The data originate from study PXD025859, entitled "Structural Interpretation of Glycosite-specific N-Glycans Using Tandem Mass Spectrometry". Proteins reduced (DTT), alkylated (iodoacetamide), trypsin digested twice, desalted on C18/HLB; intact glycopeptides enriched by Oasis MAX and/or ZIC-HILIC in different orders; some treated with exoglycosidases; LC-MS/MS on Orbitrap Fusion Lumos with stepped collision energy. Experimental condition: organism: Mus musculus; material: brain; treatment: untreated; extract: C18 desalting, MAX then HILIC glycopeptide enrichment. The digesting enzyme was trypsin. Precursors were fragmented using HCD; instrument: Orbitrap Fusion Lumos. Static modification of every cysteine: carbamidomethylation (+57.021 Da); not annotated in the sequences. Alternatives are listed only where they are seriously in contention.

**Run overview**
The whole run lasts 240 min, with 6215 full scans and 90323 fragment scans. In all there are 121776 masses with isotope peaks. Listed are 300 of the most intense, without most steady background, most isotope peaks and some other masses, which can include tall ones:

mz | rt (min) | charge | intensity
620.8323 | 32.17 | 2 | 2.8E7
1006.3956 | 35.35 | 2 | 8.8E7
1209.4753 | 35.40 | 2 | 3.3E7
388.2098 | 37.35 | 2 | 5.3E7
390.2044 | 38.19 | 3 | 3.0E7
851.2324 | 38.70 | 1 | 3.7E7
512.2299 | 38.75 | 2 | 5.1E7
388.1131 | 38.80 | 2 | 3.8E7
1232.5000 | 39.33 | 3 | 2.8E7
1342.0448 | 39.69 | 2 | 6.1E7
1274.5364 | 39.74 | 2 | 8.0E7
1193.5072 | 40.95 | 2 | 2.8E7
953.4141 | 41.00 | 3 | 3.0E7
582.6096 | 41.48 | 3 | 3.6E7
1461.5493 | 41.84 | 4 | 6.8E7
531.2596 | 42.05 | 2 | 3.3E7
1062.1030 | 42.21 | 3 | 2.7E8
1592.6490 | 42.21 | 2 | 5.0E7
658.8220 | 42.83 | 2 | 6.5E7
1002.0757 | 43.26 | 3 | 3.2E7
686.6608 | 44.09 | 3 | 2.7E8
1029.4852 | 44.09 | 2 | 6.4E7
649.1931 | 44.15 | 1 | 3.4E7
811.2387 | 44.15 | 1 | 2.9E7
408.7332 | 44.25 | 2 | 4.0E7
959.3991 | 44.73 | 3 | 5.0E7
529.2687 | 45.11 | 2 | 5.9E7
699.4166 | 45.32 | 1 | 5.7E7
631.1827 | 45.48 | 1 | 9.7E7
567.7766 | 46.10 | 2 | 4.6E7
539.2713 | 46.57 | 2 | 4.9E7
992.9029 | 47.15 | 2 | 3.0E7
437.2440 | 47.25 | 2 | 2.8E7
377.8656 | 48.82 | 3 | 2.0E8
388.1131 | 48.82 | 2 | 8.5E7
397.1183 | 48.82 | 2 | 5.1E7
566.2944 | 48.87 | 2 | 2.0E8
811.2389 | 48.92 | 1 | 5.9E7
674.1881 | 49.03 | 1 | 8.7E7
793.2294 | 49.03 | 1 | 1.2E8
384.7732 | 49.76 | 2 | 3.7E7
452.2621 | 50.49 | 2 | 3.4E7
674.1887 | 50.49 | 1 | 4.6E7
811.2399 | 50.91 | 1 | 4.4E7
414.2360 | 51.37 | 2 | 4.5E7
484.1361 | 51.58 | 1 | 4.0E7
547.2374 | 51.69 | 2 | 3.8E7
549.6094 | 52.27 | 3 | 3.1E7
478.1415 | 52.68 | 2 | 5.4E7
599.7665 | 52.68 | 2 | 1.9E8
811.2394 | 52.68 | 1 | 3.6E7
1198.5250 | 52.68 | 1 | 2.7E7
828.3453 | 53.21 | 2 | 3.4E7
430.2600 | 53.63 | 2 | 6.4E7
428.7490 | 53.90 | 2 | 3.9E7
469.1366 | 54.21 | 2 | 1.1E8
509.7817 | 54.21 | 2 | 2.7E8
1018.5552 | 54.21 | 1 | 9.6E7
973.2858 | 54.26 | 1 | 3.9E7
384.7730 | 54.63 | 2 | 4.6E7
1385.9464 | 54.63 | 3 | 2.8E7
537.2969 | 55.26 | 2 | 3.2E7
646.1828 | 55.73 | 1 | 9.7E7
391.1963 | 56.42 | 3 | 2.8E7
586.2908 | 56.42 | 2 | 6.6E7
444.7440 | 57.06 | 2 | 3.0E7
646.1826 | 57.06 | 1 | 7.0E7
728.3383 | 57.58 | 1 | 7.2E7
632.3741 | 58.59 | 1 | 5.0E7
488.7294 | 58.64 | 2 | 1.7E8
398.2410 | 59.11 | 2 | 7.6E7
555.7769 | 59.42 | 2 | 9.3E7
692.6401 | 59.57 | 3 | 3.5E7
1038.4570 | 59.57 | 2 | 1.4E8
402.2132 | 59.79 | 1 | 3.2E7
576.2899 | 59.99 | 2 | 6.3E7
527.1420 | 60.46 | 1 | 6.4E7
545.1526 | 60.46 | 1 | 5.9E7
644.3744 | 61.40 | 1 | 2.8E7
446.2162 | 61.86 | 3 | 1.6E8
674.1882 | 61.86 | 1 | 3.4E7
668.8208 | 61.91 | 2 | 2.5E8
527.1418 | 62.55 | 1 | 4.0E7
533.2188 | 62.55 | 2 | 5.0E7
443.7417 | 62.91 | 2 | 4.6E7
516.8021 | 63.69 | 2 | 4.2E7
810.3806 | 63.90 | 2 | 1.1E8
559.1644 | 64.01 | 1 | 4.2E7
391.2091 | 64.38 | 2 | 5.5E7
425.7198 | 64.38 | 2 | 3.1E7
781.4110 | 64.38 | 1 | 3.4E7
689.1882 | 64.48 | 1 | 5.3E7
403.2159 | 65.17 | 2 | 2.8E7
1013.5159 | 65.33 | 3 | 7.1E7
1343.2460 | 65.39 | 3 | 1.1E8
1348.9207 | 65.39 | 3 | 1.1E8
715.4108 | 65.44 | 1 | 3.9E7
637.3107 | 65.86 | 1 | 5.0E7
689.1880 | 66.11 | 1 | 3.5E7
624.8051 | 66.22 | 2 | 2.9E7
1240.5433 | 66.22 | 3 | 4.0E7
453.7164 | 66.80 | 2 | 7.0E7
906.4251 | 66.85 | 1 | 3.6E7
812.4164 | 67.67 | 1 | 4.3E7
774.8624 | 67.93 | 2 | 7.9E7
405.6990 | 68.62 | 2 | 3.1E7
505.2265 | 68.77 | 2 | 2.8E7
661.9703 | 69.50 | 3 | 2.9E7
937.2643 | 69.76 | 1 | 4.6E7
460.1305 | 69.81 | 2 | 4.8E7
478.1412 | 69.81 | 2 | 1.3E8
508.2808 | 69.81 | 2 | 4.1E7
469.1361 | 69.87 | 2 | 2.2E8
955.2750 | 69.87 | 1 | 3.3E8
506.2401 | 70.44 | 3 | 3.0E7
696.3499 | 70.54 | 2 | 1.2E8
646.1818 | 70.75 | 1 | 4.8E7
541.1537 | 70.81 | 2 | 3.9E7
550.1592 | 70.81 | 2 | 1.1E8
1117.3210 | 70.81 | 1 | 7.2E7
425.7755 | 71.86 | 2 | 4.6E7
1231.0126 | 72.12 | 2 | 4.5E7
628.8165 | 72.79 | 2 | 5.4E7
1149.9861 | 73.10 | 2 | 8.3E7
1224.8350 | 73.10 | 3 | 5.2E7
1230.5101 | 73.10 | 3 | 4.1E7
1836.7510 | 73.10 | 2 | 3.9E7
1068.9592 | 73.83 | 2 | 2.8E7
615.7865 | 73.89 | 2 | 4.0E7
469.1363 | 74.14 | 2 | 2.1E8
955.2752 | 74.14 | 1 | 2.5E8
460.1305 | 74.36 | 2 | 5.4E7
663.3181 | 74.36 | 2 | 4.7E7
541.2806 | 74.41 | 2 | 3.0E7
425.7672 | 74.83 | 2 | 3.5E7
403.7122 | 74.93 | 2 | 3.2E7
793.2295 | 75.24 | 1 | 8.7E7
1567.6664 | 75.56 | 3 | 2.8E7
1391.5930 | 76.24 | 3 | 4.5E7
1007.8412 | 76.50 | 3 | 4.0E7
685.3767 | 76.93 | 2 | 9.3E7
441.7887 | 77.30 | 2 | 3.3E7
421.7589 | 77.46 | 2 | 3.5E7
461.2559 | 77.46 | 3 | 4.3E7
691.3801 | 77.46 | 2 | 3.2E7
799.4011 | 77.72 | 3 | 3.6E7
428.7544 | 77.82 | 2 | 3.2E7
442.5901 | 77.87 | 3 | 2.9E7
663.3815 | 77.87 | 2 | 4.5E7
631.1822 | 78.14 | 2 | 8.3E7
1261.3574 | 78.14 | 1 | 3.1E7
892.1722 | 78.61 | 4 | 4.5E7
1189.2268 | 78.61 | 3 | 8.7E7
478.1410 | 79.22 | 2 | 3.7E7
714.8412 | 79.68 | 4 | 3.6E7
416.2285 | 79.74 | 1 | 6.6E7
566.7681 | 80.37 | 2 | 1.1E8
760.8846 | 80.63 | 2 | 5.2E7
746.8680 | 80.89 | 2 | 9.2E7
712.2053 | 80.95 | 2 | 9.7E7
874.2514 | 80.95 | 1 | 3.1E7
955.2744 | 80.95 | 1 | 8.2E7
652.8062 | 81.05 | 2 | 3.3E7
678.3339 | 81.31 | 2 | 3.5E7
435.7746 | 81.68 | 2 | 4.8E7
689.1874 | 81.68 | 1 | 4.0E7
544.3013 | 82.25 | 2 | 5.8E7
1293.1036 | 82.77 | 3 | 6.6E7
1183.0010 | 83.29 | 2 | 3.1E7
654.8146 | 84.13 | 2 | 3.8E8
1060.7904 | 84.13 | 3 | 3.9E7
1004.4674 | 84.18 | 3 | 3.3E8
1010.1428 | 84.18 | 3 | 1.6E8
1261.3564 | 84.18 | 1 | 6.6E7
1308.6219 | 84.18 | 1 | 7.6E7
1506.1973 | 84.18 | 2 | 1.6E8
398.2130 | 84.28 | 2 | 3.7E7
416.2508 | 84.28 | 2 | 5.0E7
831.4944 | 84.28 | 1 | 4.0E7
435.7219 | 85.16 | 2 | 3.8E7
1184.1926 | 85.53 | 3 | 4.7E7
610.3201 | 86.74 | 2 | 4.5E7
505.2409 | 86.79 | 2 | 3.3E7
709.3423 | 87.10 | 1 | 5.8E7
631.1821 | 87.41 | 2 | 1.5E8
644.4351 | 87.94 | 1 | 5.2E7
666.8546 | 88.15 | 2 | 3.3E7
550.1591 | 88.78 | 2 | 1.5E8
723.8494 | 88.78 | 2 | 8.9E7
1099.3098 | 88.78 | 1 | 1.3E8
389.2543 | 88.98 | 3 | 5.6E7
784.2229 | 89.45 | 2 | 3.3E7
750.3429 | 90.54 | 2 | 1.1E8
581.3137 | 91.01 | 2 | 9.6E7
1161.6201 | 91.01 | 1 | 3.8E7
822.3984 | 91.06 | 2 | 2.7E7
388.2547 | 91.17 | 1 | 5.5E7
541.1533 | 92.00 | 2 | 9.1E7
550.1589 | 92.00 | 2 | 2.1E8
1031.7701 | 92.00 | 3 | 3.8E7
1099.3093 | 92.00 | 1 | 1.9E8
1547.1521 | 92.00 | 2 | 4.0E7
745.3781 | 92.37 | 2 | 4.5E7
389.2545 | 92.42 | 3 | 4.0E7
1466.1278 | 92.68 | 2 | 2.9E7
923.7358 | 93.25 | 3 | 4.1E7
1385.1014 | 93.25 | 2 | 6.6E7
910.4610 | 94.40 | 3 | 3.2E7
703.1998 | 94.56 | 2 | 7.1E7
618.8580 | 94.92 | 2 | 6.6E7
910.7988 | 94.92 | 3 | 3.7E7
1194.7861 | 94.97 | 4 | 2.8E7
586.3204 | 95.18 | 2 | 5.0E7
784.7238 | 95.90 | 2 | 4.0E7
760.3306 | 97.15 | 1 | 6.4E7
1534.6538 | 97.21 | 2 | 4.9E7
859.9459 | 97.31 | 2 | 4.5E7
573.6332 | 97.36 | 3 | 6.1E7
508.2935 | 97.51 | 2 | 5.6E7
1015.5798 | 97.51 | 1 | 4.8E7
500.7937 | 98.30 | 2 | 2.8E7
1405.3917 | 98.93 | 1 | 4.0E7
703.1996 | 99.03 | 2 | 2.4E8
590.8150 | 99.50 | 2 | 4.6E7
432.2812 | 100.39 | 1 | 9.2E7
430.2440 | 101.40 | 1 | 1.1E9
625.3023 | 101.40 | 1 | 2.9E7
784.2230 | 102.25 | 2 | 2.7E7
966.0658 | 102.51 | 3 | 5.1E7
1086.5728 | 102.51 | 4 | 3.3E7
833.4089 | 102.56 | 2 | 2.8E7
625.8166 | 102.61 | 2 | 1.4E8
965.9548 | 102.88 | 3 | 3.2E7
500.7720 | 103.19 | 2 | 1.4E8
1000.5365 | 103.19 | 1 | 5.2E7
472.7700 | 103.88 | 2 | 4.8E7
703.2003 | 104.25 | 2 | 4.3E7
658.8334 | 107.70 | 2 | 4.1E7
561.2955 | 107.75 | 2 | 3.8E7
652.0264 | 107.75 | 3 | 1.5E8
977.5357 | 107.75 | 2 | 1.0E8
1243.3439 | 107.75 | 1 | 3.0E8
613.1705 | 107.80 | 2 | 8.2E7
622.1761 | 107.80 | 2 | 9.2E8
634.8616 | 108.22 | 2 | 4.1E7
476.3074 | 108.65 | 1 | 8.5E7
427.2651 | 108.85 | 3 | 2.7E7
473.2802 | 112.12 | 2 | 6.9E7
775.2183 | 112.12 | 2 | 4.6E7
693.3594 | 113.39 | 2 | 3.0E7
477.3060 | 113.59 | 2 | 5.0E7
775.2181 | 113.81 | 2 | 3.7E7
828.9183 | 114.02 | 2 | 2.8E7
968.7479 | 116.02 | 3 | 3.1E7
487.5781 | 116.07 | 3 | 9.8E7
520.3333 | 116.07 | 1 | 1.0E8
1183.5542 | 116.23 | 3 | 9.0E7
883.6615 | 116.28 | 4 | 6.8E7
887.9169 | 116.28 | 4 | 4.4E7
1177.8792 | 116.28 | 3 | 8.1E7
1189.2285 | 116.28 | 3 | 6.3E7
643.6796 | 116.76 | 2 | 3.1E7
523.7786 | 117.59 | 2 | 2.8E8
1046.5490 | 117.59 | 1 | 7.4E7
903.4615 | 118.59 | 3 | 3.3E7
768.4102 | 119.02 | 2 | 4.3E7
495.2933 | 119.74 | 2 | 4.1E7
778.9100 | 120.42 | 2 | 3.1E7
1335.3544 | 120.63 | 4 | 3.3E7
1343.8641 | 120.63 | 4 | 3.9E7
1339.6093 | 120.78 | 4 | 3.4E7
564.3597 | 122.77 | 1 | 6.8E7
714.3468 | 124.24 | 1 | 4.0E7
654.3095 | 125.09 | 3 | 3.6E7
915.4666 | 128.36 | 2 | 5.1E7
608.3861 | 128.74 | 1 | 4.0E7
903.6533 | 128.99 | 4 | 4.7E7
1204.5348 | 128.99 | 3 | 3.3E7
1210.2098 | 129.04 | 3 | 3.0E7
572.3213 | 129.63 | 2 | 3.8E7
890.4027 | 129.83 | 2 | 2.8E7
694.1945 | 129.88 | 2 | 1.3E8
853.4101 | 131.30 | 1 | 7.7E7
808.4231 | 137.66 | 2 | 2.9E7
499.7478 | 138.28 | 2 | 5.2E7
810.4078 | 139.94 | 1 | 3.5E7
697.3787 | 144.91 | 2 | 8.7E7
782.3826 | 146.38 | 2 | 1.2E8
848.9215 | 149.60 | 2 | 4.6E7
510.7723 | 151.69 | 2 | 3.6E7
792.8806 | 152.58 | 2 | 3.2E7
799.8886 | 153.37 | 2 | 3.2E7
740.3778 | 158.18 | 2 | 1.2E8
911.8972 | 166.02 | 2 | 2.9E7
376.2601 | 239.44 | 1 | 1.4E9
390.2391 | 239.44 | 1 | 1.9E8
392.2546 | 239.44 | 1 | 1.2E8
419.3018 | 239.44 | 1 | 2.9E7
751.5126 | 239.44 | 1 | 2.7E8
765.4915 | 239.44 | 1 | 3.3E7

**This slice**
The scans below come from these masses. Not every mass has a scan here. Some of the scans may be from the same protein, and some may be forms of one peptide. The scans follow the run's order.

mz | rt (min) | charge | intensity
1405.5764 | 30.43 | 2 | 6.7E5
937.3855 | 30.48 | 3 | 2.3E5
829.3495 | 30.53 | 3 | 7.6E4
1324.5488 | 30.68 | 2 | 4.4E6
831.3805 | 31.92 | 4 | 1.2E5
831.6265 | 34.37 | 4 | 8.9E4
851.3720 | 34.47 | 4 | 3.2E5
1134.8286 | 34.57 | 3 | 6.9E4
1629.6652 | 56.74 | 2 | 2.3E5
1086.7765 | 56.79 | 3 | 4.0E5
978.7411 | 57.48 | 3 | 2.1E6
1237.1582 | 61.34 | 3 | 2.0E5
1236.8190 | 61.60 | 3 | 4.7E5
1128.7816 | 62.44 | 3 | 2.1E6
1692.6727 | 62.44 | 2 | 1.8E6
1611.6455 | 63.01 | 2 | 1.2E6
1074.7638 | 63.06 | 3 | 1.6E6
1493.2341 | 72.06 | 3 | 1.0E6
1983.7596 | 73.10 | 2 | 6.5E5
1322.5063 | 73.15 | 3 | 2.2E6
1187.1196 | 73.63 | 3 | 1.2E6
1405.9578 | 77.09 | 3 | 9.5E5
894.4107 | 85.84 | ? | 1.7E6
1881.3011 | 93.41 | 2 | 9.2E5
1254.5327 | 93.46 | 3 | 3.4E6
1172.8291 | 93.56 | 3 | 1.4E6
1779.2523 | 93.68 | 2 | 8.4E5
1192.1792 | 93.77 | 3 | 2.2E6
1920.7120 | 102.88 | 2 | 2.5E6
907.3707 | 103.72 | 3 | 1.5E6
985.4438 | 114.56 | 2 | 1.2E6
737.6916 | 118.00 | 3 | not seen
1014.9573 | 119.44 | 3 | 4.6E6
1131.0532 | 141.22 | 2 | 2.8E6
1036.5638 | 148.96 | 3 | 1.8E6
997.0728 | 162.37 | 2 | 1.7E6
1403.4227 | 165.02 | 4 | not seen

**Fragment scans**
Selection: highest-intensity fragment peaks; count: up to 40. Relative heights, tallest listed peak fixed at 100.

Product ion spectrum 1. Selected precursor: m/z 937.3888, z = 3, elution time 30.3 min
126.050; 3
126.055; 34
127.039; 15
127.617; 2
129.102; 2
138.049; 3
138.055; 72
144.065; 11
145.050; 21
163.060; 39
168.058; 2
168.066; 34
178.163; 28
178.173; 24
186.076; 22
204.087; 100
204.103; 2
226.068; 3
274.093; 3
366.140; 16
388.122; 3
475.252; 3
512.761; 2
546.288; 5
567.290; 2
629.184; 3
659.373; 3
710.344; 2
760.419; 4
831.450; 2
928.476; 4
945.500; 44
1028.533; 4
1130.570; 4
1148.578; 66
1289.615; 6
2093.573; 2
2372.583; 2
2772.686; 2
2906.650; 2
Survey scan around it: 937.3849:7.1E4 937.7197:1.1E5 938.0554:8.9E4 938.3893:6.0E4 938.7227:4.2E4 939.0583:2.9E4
Matched peaks: 475.25 -> y4 | 546.29 -> y5 | 659.37 -> y6 | 760.42 -> y7 | 831.45 -> y8 | 129.10 -> y1-H2O | 710.34 -> b7-H2O | 138.06 -> HexNAc fragment | 144.07 -> HexNAc fragment | 168.07 -> HexNAc-2H2O | 186.08 -> HexNAc-H2O | 204.09 -> HexNAc | 366.14 -> HexHexNAc | 945.50 -> Y0 | 1148.58 -> Y1
Proposed peptide: N[+1864.6342]ATLAEQAK (confidence 90%)

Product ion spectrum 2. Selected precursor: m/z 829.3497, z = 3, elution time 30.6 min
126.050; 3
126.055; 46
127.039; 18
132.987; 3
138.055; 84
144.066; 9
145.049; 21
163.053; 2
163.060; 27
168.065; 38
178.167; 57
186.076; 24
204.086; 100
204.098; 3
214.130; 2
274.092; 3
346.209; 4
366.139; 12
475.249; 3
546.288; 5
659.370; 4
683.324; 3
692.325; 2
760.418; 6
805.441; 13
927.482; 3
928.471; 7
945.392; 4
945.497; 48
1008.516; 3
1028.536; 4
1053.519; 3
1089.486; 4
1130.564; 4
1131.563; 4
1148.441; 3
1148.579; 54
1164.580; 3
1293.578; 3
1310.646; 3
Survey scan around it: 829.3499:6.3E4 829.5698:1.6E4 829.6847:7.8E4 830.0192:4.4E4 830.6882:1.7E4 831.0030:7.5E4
Matched peaks: 346.21 -> y3 | 475.25 -> y4 | 546.29 -> y5 | 659.37 -> y6 | 760.42 -> y7 | 138.06 -> HexNAc fragment | 144.07 -> HexNAc fragment | 168.07 -> HexNAc-2H2O | 186.08 -> HexNAc-H2O | 204.09 -> HexNAc | 366.14 -> HexHexNAc | 945.50 -> Y0 | 1148.58 -> Y1
Proposed peptide: N[+1540.5285]ATLAEQAK (confidence 90%)

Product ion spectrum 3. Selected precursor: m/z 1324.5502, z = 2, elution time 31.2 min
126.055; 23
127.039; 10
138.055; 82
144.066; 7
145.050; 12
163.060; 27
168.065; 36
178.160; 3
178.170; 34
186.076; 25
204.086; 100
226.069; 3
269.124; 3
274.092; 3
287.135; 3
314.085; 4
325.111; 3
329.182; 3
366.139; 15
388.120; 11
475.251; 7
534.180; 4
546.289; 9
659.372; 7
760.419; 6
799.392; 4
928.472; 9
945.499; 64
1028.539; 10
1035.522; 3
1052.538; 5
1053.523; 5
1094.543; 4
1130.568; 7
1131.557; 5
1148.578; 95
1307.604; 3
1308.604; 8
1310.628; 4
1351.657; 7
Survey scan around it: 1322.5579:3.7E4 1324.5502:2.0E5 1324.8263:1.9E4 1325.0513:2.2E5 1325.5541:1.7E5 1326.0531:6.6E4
Matched peaks: 475.25 -> y4 | 546.29 -> y5 | 659.37 -> y6 | 760.42 -> y7 | 287.14 -> b3 | 799.39 -> b8 | 329.18 -> y3-NH3 | 269.12 -> b3-H2O | 138.06 -> HexNAc fragment | 144.07 -> HexNAc fragment | 168.07 -> HexNAc-2H2O | 186.08 -> HexNAc-H2O | 204.09 -> HexNAc | 366.14 -> HexHexNAc | 945.50 -> Y0 | 1148.58 -> Y1 | 1351.66 -> Y2
Proposed peptide: NATLAEQAK plus an N-glycan near 1703 Da; its composition is open (confidence 90%)

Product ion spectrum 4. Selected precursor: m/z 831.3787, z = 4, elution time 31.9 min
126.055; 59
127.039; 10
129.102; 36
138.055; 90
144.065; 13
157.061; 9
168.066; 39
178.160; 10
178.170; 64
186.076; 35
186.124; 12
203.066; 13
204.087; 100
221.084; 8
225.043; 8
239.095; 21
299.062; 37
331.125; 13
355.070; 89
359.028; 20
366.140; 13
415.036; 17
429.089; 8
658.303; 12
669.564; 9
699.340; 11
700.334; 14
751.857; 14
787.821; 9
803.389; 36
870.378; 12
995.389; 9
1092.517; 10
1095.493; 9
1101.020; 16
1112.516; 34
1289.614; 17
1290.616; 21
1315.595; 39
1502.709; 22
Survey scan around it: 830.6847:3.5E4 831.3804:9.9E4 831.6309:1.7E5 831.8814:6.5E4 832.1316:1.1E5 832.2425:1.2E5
Matched peaks: 803.39 -> y8 | 1502.71 -> y16 | 751.86 -> y16++ | 1101.02 -> y24++ | 203.07 -> b2 | 331.13 -> b3 | 129.10 -> y1-H2O | 1092.52 -> y24-NH3++
Proposed peptide: SDQSSTEDSGKPTGGNSGKPTGGDSGKPTEAGSNK (confidence 60%) or anything else (confidence 40%)

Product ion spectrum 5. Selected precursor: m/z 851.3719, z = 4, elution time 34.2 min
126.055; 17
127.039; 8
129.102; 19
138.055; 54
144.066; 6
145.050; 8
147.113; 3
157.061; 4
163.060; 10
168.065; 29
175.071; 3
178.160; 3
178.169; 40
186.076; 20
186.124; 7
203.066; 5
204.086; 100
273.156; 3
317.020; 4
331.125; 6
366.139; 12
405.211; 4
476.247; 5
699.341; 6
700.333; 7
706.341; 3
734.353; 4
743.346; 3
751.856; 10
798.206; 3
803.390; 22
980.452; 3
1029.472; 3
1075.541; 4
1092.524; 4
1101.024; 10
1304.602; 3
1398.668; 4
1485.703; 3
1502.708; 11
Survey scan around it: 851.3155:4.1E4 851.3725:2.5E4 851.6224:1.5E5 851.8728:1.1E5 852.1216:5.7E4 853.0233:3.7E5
Matched peaks: 147.11 -> y1 | 405.21 -> y4 | 476.25 -> y5 | 706.34 -> y7 | 803.39 -> y8 | 1075.54 -> y11 | 1304.60 -> y14 | 1502.71 -> y16 | 751.86 -> y16++ | 1101.02 -> y24++ | 734.35 -> y24+++ | 203.07 -> b2 | 331.13 -> b3 | 129.10 -> y1-H2O | 743.35 -> y16-NH3++ | 1092.52 -> y24-NH3++ | 175.07 -> a2 | 273.16 -> internal-SGK
Proposed peptide: SDQSS[+79.9663]TEDSGKPTGGNSGKPTGGDSGKPTEAGSNK (confidence 25%) or SDQS[+79.9663]STEDSGKPTGGNSGKPTGGDSGKPTEAGSNK (confidence 25%) or SDQSSTEDS[+79.9663]GKPTGGNSGKPTGGDSGKPTEAGSNK (confidence 20%) or SDQSST[+79.9663]EDSGKPTGGNSGKPTGGDSGKPTEAGSNK (confidence 15%) or anything else (confidence 15%)
The doubt is over which residue is modified.

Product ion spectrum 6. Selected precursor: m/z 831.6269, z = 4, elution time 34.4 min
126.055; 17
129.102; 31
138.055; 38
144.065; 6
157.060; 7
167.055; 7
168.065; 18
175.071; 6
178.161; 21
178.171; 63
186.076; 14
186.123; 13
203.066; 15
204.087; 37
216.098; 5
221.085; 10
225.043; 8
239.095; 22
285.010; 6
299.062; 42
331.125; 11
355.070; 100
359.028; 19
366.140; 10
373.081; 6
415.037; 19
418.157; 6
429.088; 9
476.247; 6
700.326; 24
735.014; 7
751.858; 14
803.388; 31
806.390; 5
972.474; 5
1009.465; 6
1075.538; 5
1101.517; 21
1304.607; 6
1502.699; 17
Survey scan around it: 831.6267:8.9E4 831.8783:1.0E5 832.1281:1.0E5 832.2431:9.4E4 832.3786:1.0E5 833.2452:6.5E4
Matched peaks: 476.25 -> y5 | 803.39 -> y8 | 1075.54 -> y11 | 1304.61 -> y14 | 1502.70 -> y16 | 751.86 -> y16++ | 1101.52 -> y24++ | 203.07 -> b2 | 331.13 -> b3 | 418.16 -> b4 | 129.10 -> y1-H2O | 175.07 -> a2
Proposed peptide: SDQSSTEDSGKPTGGN[+0.9840]SGKPTGGDSGKPTEAGSNK (confidence 75%) or anything else (confidence 25%)

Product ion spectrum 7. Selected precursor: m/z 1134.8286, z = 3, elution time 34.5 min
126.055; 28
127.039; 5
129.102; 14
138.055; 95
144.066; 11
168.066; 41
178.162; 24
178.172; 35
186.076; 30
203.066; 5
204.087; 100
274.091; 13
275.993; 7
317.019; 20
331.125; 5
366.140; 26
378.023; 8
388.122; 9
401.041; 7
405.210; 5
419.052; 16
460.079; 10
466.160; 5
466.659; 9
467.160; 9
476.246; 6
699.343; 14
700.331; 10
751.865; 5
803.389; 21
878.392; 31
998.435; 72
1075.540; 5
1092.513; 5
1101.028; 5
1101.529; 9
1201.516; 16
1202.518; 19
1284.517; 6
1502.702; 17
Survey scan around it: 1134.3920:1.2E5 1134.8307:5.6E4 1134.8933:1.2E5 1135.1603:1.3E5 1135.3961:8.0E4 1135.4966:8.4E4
Matched peaks: 405.21 -> y4 | 476.25 -> y5 | 803.39 -> y8 | 1075.54 -> y11 | 1502.70 -> y16 | 751.87 -> y16++ | 1101.03 -> y24++ | 203.07 -> b2 | 331.13 -> b3 | 129.10 -> y1-H2O | 1092.51 -> y24-NH3++ | 1101.53 -> y24++ 13C
Proposed peptide: SDQS[+79.9663]STEDSGKPTGGNSGKPTGGDSGKPTEAGSNK (confidence 30%) or SDQSS[+79.9663]TEDSGKPTGGNSGKPTGGDSGKPTEAGSNK (confidence 25%) or SDQSSTEDS[+79.9663]GKPTGGNSGKPTGGDSGKPTEAGSNK (confidence 15%) or SDQSST[+79.9663]EDSGKPTGGNSGKPTGGDSGKPTEAGSNK (confidence 15%) or anything else (confidence 15%)
The doubt is over which residue is modified.

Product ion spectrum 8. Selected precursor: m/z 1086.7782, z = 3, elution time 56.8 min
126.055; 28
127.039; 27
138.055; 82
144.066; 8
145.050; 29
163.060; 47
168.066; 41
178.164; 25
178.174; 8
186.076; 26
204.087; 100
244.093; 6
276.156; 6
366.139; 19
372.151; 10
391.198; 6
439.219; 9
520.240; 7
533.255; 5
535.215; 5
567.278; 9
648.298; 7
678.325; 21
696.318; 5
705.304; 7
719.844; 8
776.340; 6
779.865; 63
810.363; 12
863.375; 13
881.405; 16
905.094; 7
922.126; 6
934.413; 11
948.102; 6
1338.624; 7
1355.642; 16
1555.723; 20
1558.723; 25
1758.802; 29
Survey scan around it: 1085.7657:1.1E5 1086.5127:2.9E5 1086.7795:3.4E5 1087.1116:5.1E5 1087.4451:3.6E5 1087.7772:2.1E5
Matched peaks: 276.16 -> y2 | 533.26 -> y4 | 705.30 -> y6 | 776.34 -> y7 | 863.38 -> y8 | 934.41 -> y9 | 1355.64 -> y13 | 678.33 -> y13++ | 1338.62 -> y13-NH3 | 138.06 -> HexNAc fragment | 144.07 -> HexNAc fragment | 168.07 -> HexNAc-2H2O | 186.08 -> HexNAc-H2O | 204.09 -> HexNAc | 366.14 -> HexHexNAc | 1555.72 -> Y0 | 1758.80 -> Y1 | 244.09 -> internal-DQ | 372.15 -> internal-AGDQ
Proposed peptide: AEPPLN[+1702.5813]ASAGDQEEK (confidence 90%)

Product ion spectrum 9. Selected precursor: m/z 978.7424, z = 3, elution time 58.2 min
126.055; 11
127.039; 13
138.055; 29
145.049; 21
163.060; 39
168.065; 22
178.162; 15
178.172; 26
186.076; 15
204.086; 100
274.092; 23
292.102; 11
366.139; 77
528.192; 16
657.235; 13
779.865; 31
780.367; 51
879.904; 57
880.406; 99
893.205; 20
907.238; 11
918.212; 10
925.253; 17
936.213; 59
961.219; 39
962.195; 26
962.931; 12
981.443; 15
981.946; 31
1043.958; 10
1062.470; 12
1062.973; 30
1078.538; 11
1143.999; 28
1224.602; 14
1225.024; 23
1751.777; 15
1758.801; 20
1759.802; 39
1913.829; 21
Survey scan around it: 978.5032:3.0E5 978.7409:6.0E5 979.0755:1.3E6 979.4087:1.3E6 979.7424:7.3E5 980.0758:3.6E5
Matched peaks: nothing assigned
Proposed peptide: unidentified

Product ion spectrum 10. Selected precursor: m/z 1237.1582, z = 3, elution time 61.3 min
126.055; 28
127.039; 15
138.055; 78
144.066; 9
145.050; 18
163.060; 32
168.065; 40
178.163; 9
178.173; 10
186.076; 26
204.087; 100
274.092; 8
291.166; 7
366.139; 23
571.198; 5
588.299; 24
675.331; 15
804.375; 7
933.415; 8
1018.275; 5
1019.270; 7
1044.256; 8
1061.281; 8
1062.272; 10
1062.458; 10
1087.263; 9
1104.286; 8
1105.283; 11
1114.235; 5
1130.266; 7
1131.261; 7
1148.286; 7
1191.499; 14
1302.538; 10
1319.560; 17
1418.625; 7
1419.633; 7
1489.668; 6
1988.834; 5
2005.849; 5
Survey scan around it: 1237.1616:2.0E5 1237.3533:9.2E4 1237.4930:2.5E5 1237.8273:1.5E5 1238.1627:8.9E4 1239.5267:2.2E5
Matched peaks: nothing assigned
Proposed peptide: no confident match

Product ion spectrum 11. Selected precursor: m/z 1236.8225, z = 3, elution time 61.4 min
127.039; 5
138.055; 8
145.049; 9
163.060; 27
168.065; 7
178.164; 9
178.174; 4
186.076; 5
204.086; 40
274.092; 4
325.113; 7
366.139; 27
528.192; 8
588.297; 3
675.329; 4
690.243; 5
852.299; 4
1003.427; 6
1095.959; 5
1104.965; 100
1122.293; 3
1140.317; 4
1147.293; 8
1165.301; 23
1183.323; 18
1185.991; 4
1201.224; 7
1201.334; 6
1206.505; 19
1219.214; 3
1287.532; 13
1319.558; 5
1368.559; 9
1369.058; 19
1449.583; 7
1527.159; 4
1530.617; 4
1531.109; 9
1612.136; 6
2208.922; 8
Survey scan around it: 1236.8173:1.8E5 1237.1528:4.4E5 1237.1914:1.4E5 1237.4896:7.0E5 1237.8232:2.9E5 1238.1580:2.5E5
Matched peaks: nothing assigned
Proposed peptide: no reliable match

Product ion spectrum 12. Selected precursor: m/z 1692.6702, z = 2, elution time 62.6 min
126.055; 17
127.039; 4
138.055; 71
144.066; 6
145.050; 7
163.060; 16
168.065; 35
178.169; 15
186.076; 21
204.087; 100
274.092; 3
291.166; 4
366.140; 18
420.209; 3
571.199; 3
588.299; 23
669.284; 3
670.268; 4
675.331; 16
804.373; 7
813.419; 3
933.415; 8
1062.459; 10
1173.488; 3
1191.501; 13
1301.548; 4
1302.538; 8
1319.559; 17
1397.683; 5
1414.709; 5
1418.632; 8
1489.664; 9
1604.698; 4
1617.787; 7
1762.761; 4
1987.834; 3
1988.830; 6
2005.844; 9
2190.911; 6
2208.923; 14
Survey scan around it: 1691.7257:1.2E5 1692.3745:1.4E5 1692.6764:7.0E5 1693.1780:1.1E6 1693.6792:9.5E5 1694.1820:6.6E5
Matched peaks: 291.17 -> y3 | 420.21 -> y4 | 588.30 -> y6 | 675.33 -> y7 | 804.37 -> y8 | 933.42 -> y9 | 1062.46 -> y10 | 1191.50 -> y11 | 1319.56 -> y12 | 1418.63 -> y13 | 1489.66 -> y14 | 1604.70 -> y15 | 1762.76 -> y17 | 1173.49 -> y11-H2O | 1301.55 -> y12-H2O | 1302.54 -> y12-NH3 | 571.20 -> b6-NH3 | 669.28 -> b7-H2O | 670.27 -> b7-NH3 | 138.06 -> HexNAc fragment | 144.07 -> HexNAc fragment | 168.07 -> HexNAc-2H2O | 186.08 -> HexNAc-H2O | 204.09 -> HexNAc | 366.14 -> HexHexNAc | 2005.84 -> Y0 | 2208.92 -> Y1
Proposed peptide: EN[+1378.4757]GTDAVQEEEESPAEGSK (confidence 90%)

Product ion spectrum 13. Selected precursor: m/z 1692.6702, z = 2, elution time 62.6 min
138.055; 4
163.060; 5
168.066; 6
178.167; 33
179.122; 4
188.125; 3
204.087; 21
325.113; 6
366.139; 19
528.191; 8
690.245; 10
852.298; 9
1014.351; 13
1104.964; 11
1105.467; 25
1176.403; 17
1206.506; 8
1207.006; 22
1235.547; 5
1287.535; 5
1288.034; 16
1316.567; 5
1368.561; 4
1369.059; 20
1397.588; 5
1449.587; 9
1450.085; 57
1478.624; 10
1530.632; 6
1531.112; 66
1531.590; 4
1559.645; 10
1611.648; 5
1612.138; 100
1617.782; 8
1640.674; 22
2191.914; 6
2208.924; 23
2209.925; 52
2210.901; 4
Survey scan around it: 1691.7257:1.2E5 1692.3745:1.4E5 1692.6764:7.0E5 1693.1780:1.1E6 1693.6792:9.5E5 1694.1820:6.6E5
Matched peaks: nothing assigned
Proposed peptide: unidentified

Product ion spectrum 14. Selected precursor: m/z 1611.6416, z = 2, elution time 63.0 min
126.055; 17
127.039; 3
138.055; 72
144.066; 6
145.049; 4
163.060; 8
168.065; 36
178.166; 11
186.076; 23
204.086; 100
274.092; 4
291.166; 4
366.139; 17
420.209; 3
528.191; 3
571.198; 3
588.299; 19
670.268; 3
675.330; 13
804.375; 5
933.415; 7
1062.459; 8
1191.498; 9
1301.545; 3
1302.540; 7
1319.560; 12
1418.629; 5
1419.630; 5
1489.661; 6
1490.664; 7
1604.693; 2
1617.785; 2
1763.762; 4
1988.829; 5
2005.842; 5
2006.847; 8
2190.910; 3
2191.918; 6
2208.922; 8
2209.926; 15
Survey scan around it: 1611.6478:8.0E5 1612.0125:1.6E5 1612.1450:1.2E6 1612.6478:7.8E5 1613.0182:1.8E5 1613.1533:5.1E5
Matched peaks: 291.17 -> y3 | 420.21 -> y4 | 588.30 -> y6 | 675.33 -> y7 | 804.38 -> y8 | 933.42 -> y9 | 1062.46 -> y10 | 1191.50 -> y11 | 1319.56 -> y12 | 1418.63 -> y13 | 1489.66 -> y14 | 1604.69 -> y15 | 1301.55 -> y12-H2O | 1302.54 -> y12-NH3 | 571.20 -> b6-NH3 | 670.27 -> b7-NH3 | 138.06 -> HexNAc fragment | 144.07 -> HexNAc fragment | 168.07 -> HexNAc-2H2O | 186.08 -> HexNAc-H2O | 204.09 -> HexNAc | 366.14 -> HexHexNAc | 528.19 -> Hex2HexNAc | 2005.84 -> Y0 | 2208.92 -> Y1 | 1419.63 -> y13 13C | 1490.66 -> y14 13C | 2006.85 -> Y0 13C | 2209.93 -> Y1 13C
Proposed peptide: ENGTDAVQEEEESPAEGSK with an N-glycan of about 1216 Da, composition not settled (confidence 90%)

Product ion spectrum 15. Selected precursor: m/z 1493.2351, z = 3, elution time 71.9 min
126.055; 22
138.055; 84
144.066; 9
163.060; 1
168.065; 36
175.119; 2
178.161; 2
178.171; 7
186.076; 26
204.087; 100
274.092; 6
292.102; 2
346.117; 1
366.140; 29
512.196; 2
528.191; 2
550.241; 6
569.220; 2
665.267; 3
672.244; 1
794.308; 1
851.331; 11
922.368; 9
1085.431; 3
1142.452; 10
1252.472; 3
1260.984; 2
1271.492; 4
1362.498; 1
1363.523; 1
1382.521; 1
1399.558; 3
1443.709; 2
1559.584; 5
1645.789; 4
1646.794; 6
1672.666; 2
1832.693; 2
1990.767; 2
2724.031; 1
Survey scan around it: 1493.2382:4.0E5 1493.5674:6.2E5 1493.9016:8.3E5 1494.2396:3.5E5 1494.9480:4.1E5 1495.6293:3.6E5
Matched peaks: 175.12 -> y1 | 550.24 -> y4 | 665.27 -> y5 | 794.31 -> y6 | 851.33 -> y7 | 922.37 -> y8 | 1085.43 -> y9 | 1142.45 -> y10 | 1271.49 -> y11 | 1399.56 -> y12 | 1559.58 -> y13 | 1672.67 -> y14 | 1832.69 -> y15 | 1990.77 -> y17 | 346.12 -> b3 | 1382.52 -> y12-NH3 | 672.24 -> b7-NH3 | 1362.50 -> b12-NH3 | 138.06 -> HexNAc fragment | 144.07 -> HexNAc fragment | 168.07 -> HexNAc-2H2O | 186.08 -> HexNAc-H2O | 204.09 -> HexNAc | 366.14 -> HexHexNAc | 512.20 -> HexHexNAcFuc | 528.19 -> Hex2HexNAc | 1260.98 -> Y0++ | 2724.03 -> Y1
Proposed peptide: GQCANGTCLCQEGYAGEDCSQR carrying about 1956 Da of N-glycan of unsettled composition, taking the precursor as the M+1 isotope peak (confidence 90%)

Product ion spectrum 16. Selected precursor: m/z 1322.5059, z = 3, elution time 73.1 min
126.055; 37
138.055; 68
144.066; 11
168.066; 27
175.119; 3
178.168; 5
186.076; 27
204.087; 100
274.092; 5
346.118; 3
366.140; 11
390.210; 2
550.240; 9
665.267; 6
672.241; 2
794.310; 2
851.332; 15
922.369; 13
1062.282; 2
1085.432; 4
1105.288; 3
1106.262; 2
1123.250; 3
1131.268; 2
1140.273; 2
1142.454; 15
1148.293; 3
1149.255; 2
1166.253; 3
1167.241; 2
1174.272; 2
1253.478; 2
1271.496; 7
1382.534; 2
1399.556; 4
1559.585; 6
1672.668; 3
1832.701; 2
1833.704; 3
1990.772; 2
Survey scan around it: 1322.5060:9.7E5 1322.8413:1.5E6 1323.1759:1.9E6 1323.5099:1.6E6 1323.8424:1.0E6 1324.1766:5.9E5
Matched peaks: nothing assigned
Proposed peptide: unassigned

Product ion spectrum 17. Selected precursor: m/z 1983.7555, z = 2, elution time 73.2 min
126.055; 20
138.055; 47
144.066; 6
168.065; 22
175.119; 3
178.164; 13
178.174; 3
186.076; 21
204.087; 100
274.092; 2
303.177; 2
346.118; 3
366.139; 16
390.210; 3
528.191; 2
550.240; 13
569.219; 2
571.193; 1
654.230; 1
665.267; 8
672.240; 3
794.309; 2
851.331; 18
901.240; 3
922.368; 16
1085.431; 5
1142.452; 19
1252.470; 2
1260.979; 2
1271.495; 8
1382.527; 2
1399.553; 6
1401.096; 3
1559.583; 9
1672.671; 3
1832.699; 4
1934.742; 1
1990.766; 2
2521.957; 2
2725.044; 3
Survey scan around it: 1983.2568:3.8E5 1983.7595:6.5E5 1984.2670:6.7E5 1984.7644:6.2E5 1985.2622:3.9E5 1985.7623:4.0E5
Matched peaks: nothing assigned
Proposed peptide: unassigned

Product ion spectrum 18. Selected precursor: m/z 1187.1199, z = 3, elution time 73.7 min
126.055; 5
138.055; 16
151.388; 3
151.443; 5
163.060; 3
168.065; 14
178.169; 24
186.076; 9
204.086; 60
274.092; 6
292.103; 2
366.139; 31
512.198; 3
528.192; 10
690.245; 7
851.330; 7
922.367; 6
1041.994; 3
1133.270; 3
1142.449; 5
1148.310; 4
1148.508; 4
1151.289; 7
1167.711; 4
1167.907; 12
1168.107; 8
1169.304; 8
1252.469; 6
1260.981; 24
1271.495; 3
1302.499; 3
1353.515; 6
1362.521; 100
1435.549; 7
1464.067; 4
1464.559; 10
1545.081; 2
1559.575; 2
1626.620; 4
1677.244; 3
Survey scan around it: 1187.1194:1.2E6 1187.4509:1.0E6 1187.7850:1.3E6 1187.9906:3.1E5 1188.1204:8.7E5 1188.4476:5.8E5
Matched peaks: 851.33 -> y7 | 922.37 -> y8 | 1142.45 -> y10 | 1271.50 -> y11 | 1559.58 -> y13 | 138.06 -> HexNAc fragment | 168.07 -> HexNAc-2H2O | 186.08 -> HexNAc-H2O | 204.09 -> HexNAc | 366.14 -> HexHexNAc | 512.20 -> HexHexNAcFuc | 528.19 -> Hex2HexNAc | 1260.98 -> Y0++ | 1362.52 -> Y1++ | 1435.55 -> Y1+Fuc++ | 1464.07 -> Y2++ | 1545.08 -> Y3++ | 1464.56 -> Y2++ 13C
Proposed peptide: GQCANGTCLCQEGYAGEDCSQR with an N-glycan of about 1038 Da, composition not settled (confidence 90%)

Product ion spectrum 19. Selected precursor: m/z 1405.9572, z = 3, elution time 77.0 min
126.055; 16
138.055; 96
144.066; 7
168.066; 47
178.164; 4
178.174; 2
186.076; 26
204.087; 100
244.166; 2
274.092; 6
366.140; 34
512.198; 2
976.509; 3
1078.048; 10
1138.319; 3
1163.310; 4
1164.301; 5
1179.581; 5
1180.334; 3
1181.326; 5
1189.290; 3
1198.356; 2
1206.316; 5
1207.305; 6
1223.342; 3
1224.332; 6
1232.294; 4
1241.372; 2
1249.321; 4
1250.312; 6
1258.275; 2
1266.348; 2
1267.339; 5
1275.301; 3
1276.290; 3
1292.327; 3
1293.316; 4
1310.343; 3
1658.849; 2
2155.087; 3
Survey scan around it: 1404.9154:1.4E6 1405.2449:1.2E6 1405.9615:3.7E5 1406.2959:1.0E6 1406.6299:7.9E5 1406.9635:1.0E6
Matched peaks: nothing assigned
Proposed peptide: none found

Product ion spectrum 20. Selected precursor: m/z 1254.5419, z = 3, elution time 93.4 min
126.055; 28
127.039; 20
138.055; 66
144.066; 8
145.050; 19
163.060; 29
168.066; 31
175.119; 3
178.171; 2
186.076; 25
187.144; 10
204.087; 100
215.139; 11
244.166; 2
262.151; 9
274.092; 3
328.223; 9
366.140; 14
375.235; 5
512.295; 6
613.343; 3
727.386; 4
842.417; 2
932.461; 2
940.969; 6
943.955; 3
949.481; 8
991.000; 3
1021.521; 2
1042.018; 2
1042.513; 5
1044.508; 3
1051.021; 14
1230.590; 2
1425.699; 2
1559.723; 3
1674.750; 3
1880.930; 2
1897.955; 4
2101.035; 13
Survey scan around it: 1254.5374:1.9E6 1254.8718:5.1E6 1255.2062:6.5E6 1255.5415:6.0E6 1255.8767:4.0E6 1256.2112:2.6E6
Matched peaks: nothing assigned
Proposed peptide: not identified

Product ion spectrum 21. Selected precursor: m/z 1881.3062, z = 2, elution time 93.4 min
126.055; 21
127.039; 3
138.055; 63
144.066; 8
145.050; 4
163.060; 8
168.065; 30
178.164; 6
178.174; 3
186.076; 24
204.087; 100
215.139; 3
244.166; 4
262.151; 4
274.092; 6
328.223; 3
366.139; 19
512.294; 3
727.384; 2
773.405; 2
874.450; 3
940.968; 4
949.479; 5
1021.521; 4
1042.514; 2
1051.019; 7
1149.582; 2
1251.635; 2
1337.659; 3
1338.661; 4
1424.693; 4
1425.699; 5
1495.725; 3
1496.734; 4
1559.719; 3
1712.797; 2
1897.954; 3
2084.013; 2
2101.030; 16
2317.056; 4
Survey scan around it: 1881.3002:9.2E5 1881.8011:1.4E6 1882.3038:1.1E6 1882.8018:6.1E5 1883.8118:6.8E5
Matched peaks: nothing assigned
Proposed peptide: no peptide assigned

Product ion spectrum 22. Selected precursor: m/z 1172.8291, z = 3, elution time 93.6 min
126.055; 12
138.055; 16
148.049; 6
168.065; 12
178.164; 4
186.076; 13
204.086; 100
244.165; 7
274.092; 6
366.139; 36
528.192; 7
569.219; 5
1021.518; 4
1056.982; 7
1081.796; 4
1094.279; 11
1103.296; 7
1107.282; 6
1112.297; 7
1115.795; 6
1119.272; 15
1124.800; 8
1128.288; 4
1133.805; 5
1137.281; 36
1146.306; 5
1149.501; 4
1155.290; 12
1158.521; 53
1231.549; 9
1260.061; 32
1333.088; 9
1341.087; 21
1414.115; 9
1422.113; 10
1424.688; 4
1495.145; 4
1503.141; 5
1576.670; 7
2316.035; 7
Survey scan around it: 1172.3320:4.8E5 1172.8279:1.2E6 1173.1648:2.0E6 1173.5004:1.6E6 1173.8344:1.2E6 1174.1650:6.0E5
Matched peaks: nothing assigned
Proposed peptide: no confident match

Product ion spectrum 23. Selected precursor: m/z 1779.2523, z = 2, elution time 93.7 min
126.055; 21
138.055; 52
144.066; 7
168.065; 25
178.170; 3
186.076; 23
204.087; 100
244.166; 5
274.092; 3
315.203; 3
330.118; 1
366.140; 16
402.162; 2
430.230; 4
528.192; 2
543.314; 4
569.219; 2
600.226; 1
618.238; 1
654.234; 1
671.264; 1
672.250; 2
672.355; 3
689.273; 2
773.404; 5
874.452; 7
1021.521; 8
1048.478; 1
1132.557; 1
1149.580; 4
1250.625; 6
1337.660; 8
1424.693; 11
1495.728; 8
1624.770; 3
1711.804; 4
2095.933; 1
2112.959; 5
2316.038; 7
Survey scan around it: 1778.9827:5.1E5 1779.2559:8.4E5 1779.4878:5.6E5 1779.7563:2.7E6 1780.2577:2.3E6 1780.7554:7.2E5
Matched peaks: 244.17 -> y2 | 315.20 -> y3 | 430.23 -> y4 | 543.31 -> y5 | 672.36 -> y6 | 773.40 -> y7 | 874.45 -> y8 | 1021.52 -> y9 | 1149.58 -> y10 | 1250.63 -> y11 | 1337.66 -> y12 | 1424.69 -> y13 | 1495.73 -> y14 | 1624.77 -> y15 | 1711.80 -> y16 | 402.16 -> b4 | 618.24 -> b6 | 689.27 -> b7 | 1132.56 -> y10-NH3 | 600.23 -> b6-H2O | 671.26 -> b7-H2O | 672.25 -> b7-NH3 | 138.06 -> HexNAc fragment | 144.07 -> HexNAc fragment | 168.07 -> HexNAc-2H2O | 186.08 -> HexNAc-H2O | 204.09 -> HexNAc | 366.14 -> HexHexNAc | 528.19 -> Hex2HexNAc | 2112.96 -> Y0 | 2316.04 -> Y1
Proposed peptide: GTNESEASSTQFTTEIDAPK, glycosylated (about 1445 Da of glycan, composition uncertain) (confidence 90%)

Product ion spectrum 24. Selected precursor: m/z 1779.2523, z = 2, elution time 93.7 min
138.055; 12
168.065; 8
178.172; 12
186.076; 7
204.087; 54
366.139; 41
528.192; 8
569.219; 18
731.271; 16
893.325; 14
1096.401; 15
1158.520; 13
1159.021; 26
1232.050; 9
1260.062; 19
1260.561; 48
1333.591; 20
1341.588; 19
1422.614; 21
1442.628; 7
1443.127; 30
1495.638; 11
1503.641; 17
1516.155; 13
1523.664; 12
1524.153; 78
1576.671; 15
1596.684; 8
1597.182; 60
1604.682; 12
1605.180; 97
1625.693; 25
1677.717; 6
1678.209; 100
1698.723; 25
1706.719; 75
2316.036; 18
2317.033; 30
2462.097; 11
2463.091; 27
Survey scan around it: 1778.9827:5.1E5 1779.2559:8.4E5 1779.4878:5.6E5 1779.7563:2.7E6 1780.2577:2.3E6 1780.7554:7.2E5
Matched peaks: nothing assigned
Proposed peptide: no peptide assigned

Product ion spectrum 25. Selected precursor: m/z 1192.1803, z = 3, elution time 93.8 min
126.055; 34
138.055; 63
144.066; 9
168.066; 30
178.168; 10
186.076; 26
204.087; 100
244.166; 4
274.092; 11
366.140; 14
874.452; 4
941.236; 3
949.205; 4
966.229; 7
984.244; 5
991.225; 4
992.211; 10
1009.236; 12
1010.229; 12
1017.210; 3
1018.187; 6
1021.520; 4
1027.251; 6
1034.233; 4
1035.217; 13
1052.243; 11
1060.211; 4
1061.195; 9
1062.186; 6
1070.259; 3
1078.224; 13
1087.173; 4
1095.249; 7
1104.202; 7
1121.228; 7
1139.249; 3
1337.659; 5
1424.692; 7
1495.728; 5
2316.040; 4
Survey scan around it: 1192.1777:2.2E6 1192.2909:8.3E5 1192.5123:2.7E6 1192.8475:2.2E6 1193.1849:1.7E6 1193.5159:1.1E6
Matched peaks: nothing assigned
Proposed peptide: unassigned

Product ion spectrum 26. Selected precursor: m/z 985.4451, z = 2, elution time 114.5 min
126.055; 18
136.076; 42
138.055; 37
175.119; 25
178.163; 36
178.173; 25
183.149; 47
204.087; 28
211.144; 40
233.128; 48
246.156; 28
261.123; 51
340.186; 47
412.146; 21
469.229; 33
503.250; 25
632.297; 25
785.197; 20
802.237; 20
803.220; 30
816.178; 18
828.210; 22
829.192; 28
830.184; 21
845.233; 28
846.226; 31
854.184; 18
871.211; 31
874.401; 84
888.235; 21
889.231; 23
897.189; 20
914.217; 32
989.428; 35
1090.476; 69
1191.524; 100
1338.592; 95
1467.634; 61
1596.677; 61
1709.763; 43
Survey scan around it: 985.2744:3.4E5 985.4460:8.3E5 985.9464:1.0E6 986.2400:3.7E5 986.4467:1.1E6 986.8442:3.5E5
Matched peaks: 175.12 -> y1 | 246.16 -> y2 | 874.40 -> y7 | 989.43 -> y8 | 1090.48 -> y9 | 1191.52 -> y10 | 1467.63 -> y12 | 1596.68 -> y13 | 1709.76 -> y14 | 261.12 -> b2 | 503.25 -> b4 | 632.30 -> b5 | 1338.59 -> b11 | 233.13 -> a2 | 183.15 -> internal-PL-CO | 211.14 -> internal-PL | 340.19 -> internal-PLE | 469.23 -> internal-PLEE | 136.08 -> Imm-Y
Proposed peptide: YPLEEFTTDNQQEEAR (confidence 99%)

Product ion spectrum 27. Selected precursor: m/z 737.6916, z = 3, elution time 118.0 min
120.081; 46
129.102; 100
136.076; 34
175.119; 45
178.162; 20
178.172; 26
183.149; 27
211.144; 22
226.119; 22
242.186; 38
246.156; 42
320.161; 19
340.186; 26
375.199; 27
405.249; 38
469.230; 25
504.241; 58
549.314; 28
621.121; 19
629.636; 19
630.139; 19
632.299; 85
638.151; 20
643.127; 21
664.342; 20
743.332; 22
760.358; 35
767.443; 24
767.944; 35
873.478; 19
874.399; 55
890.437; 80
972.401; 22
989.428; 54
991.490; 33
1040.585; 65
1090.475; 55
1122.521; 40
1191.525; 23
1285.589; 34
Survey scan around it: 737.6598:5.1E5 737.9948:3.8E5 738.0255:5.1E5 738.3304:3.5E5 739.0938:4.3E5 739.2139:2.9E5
Relative to scan 26, this peptide measures about 241.18 Da heavier. Shared peaks include that scan's y1, y2, y7, y8, y9 and y10. Moved by the same mass: that scan's b5 to 873.48 (b7 here).
Matched peaks: 175.12 -> y1 | 246.16 -> y2 | 375.20 -> y3 | 504.24 -> y4 | 632.30 -> y5 | 760.36 -> y6 | 874.40 -> y7 | 989.43 -> y8 | 1090.48 -> y9 | 1191.53 -> y10 | 242.19 -> b2 | 405.25 -> b3 | 873.48 -> b7 | 743.33 -> y6-NH3 | 972.40 -> y8-NH3 | 183.15 -> internal-PL-CO | 211.14 -> internal-PL | 340.19 -> internal-PLE | 469.23 -> internal-PLEE | 120.08 -> Imm-F | 136.08 -> Imm-Y
Proposed peptide: LKYPLEEFTTDNQQEEAR (confidence 99%)

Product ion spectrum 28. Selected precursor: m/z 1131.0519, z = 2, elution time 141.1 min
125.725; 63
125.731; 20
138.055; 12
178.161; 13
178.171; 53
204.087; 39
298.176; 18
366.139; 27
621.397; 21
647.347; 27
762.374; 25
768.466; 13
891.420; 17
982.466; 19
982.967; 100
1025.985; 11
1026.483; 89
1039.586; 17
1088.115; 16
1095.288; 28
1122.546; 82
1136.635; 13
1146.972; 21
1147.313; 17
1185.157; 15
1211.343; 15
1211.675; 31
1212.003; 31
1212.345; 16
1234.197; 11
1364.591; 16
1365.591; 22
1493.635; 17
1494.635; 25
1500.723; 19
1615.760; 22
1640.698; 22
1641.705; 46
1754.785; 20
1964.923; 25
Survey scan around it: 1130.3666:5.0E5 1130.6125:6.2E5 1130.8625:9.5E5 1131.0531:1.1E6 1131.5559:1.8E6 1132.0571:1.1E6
Matched peaks: 647.35 -> y5 | 762.37 -> y6 | 1500.72 -> y13 | 1122.55 -> precursor-NH3++
Proposed peptide: SKMQASQQRPAASQDEKQSR (confidence 60%) or anything else (confidence 40%)

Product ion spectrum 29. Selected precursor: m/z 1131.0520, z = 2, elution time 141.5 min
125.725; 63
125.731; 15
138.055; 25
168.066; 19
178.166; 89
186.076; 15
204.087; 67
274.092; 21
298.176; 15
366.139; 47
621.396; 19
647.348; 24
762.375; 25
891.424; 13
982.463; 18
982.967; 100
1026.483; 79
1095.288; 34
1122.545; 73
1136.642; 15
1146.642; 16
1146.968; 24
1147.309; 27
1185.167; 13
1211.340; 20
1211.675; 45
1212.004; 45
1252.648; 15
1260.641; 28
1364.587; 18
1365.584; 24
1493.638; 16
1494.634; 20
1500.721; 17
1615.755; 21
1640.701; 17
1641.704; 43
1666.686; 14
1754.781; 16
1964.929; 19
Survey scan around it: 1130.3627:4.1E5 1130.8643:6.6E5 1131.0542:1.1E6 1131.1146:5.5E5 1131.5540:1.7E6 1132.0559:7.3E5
Matched peaks: 647.35 -> y5 | 762.38 -> y6 | 1500.72 -> y13 | 1122.55 -> precursor-NH3++
Proposed peptide: SKMQASQQRPAASQDEKQSR (confidence 60%) or anything else (confidence 40%)

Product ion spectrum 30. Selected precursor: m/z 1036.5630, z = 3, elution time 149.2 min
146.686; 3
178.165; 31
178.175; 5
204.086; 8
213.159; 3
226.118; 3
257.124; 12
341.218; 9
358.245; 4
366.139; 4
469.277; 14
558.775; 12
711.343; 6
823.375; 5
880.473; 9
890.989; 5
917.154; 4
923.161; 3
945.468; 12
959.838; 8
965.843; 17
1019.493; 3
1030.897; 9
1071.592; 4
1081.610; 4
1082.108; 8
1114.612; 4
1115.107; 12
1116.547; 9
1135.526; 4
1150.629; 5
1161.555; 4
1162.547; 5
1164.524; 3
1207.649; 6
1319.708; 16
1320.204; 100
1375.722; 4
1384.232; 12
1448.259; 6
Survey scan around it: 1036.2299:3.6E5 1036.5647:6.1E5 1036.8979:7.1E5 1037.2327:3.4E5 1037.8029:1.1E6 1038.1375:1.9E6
Matched peaks: 945.47 -> y8 | 890.99 -> y16++ | 1071.59 -> y19++ | 1115.11 -> y20++ | 1150.63 -> y21++ | 1207.65 -> y22++ | 1320.20 -> y24++ | 1384.23 -> y25++ | 923.16 -> y25+++ | 1448.26 -> y26++ | 965.84 -> y26+++ | 213.16 -> b2 | 341.22 -> b3 | 469.28 -> b4 | 1082.11 -> b20++ | 1375.72 -> y25-NH3++ | 1030.90 -> precursor-NH3+++ | 226.12 -> internal-QP | 257.12 -> internal-QQ
Proposed peptide: LVQQPQNASTFIN[+0.9840]RPALGILPPENFVDK (confidence 75%) or anything else (confidence 25%)

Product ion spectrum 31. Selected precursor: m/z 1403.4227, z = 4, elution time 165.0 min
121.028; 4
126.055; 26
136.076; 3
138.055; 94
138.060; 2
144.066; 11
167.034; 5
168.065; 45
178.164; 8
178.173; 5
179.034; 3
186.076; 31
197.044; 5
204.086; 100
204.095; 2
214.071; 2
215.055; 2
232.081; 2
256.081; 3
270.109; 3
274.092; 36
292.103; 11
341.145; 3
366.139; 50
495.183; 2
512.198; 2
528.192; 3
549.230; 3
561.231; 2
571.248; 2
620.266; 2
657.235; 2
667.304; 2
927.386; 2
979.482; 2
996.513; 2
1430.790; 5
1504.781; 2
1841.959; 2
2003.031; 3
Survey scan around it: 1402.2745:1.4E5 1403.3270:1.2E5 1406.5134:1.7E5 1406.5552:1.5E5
Matched peaks: nothing assigned
Proposed peptide: unknown

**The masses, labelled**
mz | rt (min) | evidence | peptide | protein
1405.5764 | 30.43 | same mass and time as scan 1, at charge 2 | N[+1864.6342]ATLAEQAK | Hyou1
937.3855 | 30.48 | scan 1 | N[+1864.6342]ATLAEQAK | Hyou1
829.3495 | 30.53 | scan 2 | N[+1540.5285]ATLAEQAK | Hyou1
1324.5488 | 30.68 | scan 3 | NATLAEQAK carrying about 1703 Da of N-glycan of unsettled composition | Hyou1
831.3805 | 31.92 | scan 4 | SDQSSTEDSGKPTGGNSGKPTGGDSGKPTEAGSNK (uncertain) | Tgoln1, if the peptide is right
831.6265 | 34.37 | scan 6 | SDQSSTEDSGKPTGGN[+0.9840]SGKPTGGDSGKPTEAGSNK (uncertain) | Tgoln1, if the peptide is right
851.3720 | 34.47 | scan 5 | SDQSS[+79.9663]TEDSGKPTGGNSGKPTGGDSGKPTEAGSNK (site uncertain) | Tgoln1
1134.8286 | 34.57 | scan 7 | SDQS[+79.9663]STEDSGKPTGGNSGKPTGGDSGKPTEAGSNK (site uncertain) | Tgoln1
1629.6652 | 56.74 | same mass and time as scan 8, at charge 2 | AEPPLN[+1702.5813]ASAGDQEEK | Hyou1
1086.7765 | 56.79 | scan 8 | AEPPLN[+1702.5813]ASAGDQEEK | Hyou1
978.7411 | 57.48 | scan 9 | unlabelled | -
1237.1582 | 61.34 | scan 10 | unlabelled | -
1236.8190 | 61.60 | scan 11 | unlabelled | -
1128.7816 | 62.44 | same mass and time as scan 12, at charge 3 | EN[+1378.4757]GTDAVQEEEESPAEGSK | Hyou1
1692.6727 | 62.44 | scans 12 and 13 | EN[+1378.4757]GTDAVQEEEESPAEGSK | Hyou1
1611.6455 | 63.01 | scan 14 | ENGTDAVQEEEESPAEGSK carrying about 1216 Da of N-glycan of unsettled composition | Hyou1
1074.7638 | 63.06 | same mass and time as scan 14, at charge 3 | ENGTDAVQEEEESPAEGSK with an N-glycan of about 1216 Da, composition not settled | Hyou1
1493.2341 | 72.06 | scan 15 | GQCANGTCLCQEGYAGEDCSQR plus an N-glycan near 1956 Da; its composition is open, taking the precursor as the M+1 isotope peak | Tnr
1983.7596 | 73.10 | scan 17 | unlabelled | -
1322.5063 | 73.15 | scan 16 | unlabelled | -
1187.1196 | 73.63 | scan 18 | GQCANGTCLCQEGYAGEDCSQR with an N-glycan of about 1038 Da, composition not settled | Tnr
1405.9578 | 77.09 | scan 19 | unlabelled | -
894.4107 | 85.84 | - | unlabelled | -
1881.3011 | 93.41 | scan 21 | unlabelled | -
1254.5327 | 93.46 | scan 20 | unlabelled | -
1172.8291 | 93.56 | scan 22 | unlabelled | -
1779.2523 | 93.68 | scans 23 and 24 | GTNESEASSTQFTTEIDAPK, glycosylated (about 1445 Da of glycan, composition uncertain) | Tnr
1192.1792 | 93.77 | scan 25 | unlabelled | -
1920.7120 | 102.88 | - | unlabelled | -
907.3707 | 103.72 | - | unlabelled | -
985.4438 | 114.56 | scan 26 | YPLEEFTTDNQQEEAR | Abat
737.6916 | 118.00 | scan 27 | LKYPLEEFTTDNQQEEAR | Abat
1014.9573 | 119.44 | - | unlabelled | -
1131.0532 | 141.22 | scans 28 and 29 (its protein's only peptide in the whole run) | SKMQASQQRPAASQDEKQSR (uncertain) | SH3D21, if the peptide is right (rests on one peptide)
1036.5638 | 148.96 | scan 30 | LVQQPQNASTFIN[+0.9840]RPALGILPPENFVDK (uncertain) | Abat, if the peptide is right
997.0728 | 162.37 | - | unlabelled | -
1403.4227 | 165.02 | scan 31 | unlabelled | -

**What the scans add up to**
- Scans 1, 2, 3, 8, 12 and 14: 3 peptides of Hypoxia up-regulated protein 1 (Hyou1, Q9JKR6). These scans cover residues 595-613, 869-877 and 926-940 of its 999 residues.
- Scans 15, 18 and 23: 2 peptides of Tenascin-R (Tnr, Q8BYI9). These scans cover residues 274-295 and 579-598 of its 1358 residues.
- Scans 26 and 27: 2 peptides of 4-aminobutyrate aminotransferase, mitochondrial (Abat, P61922). These scans cover residues 251-268 of its 500 residues. Scan 30 may belong here too.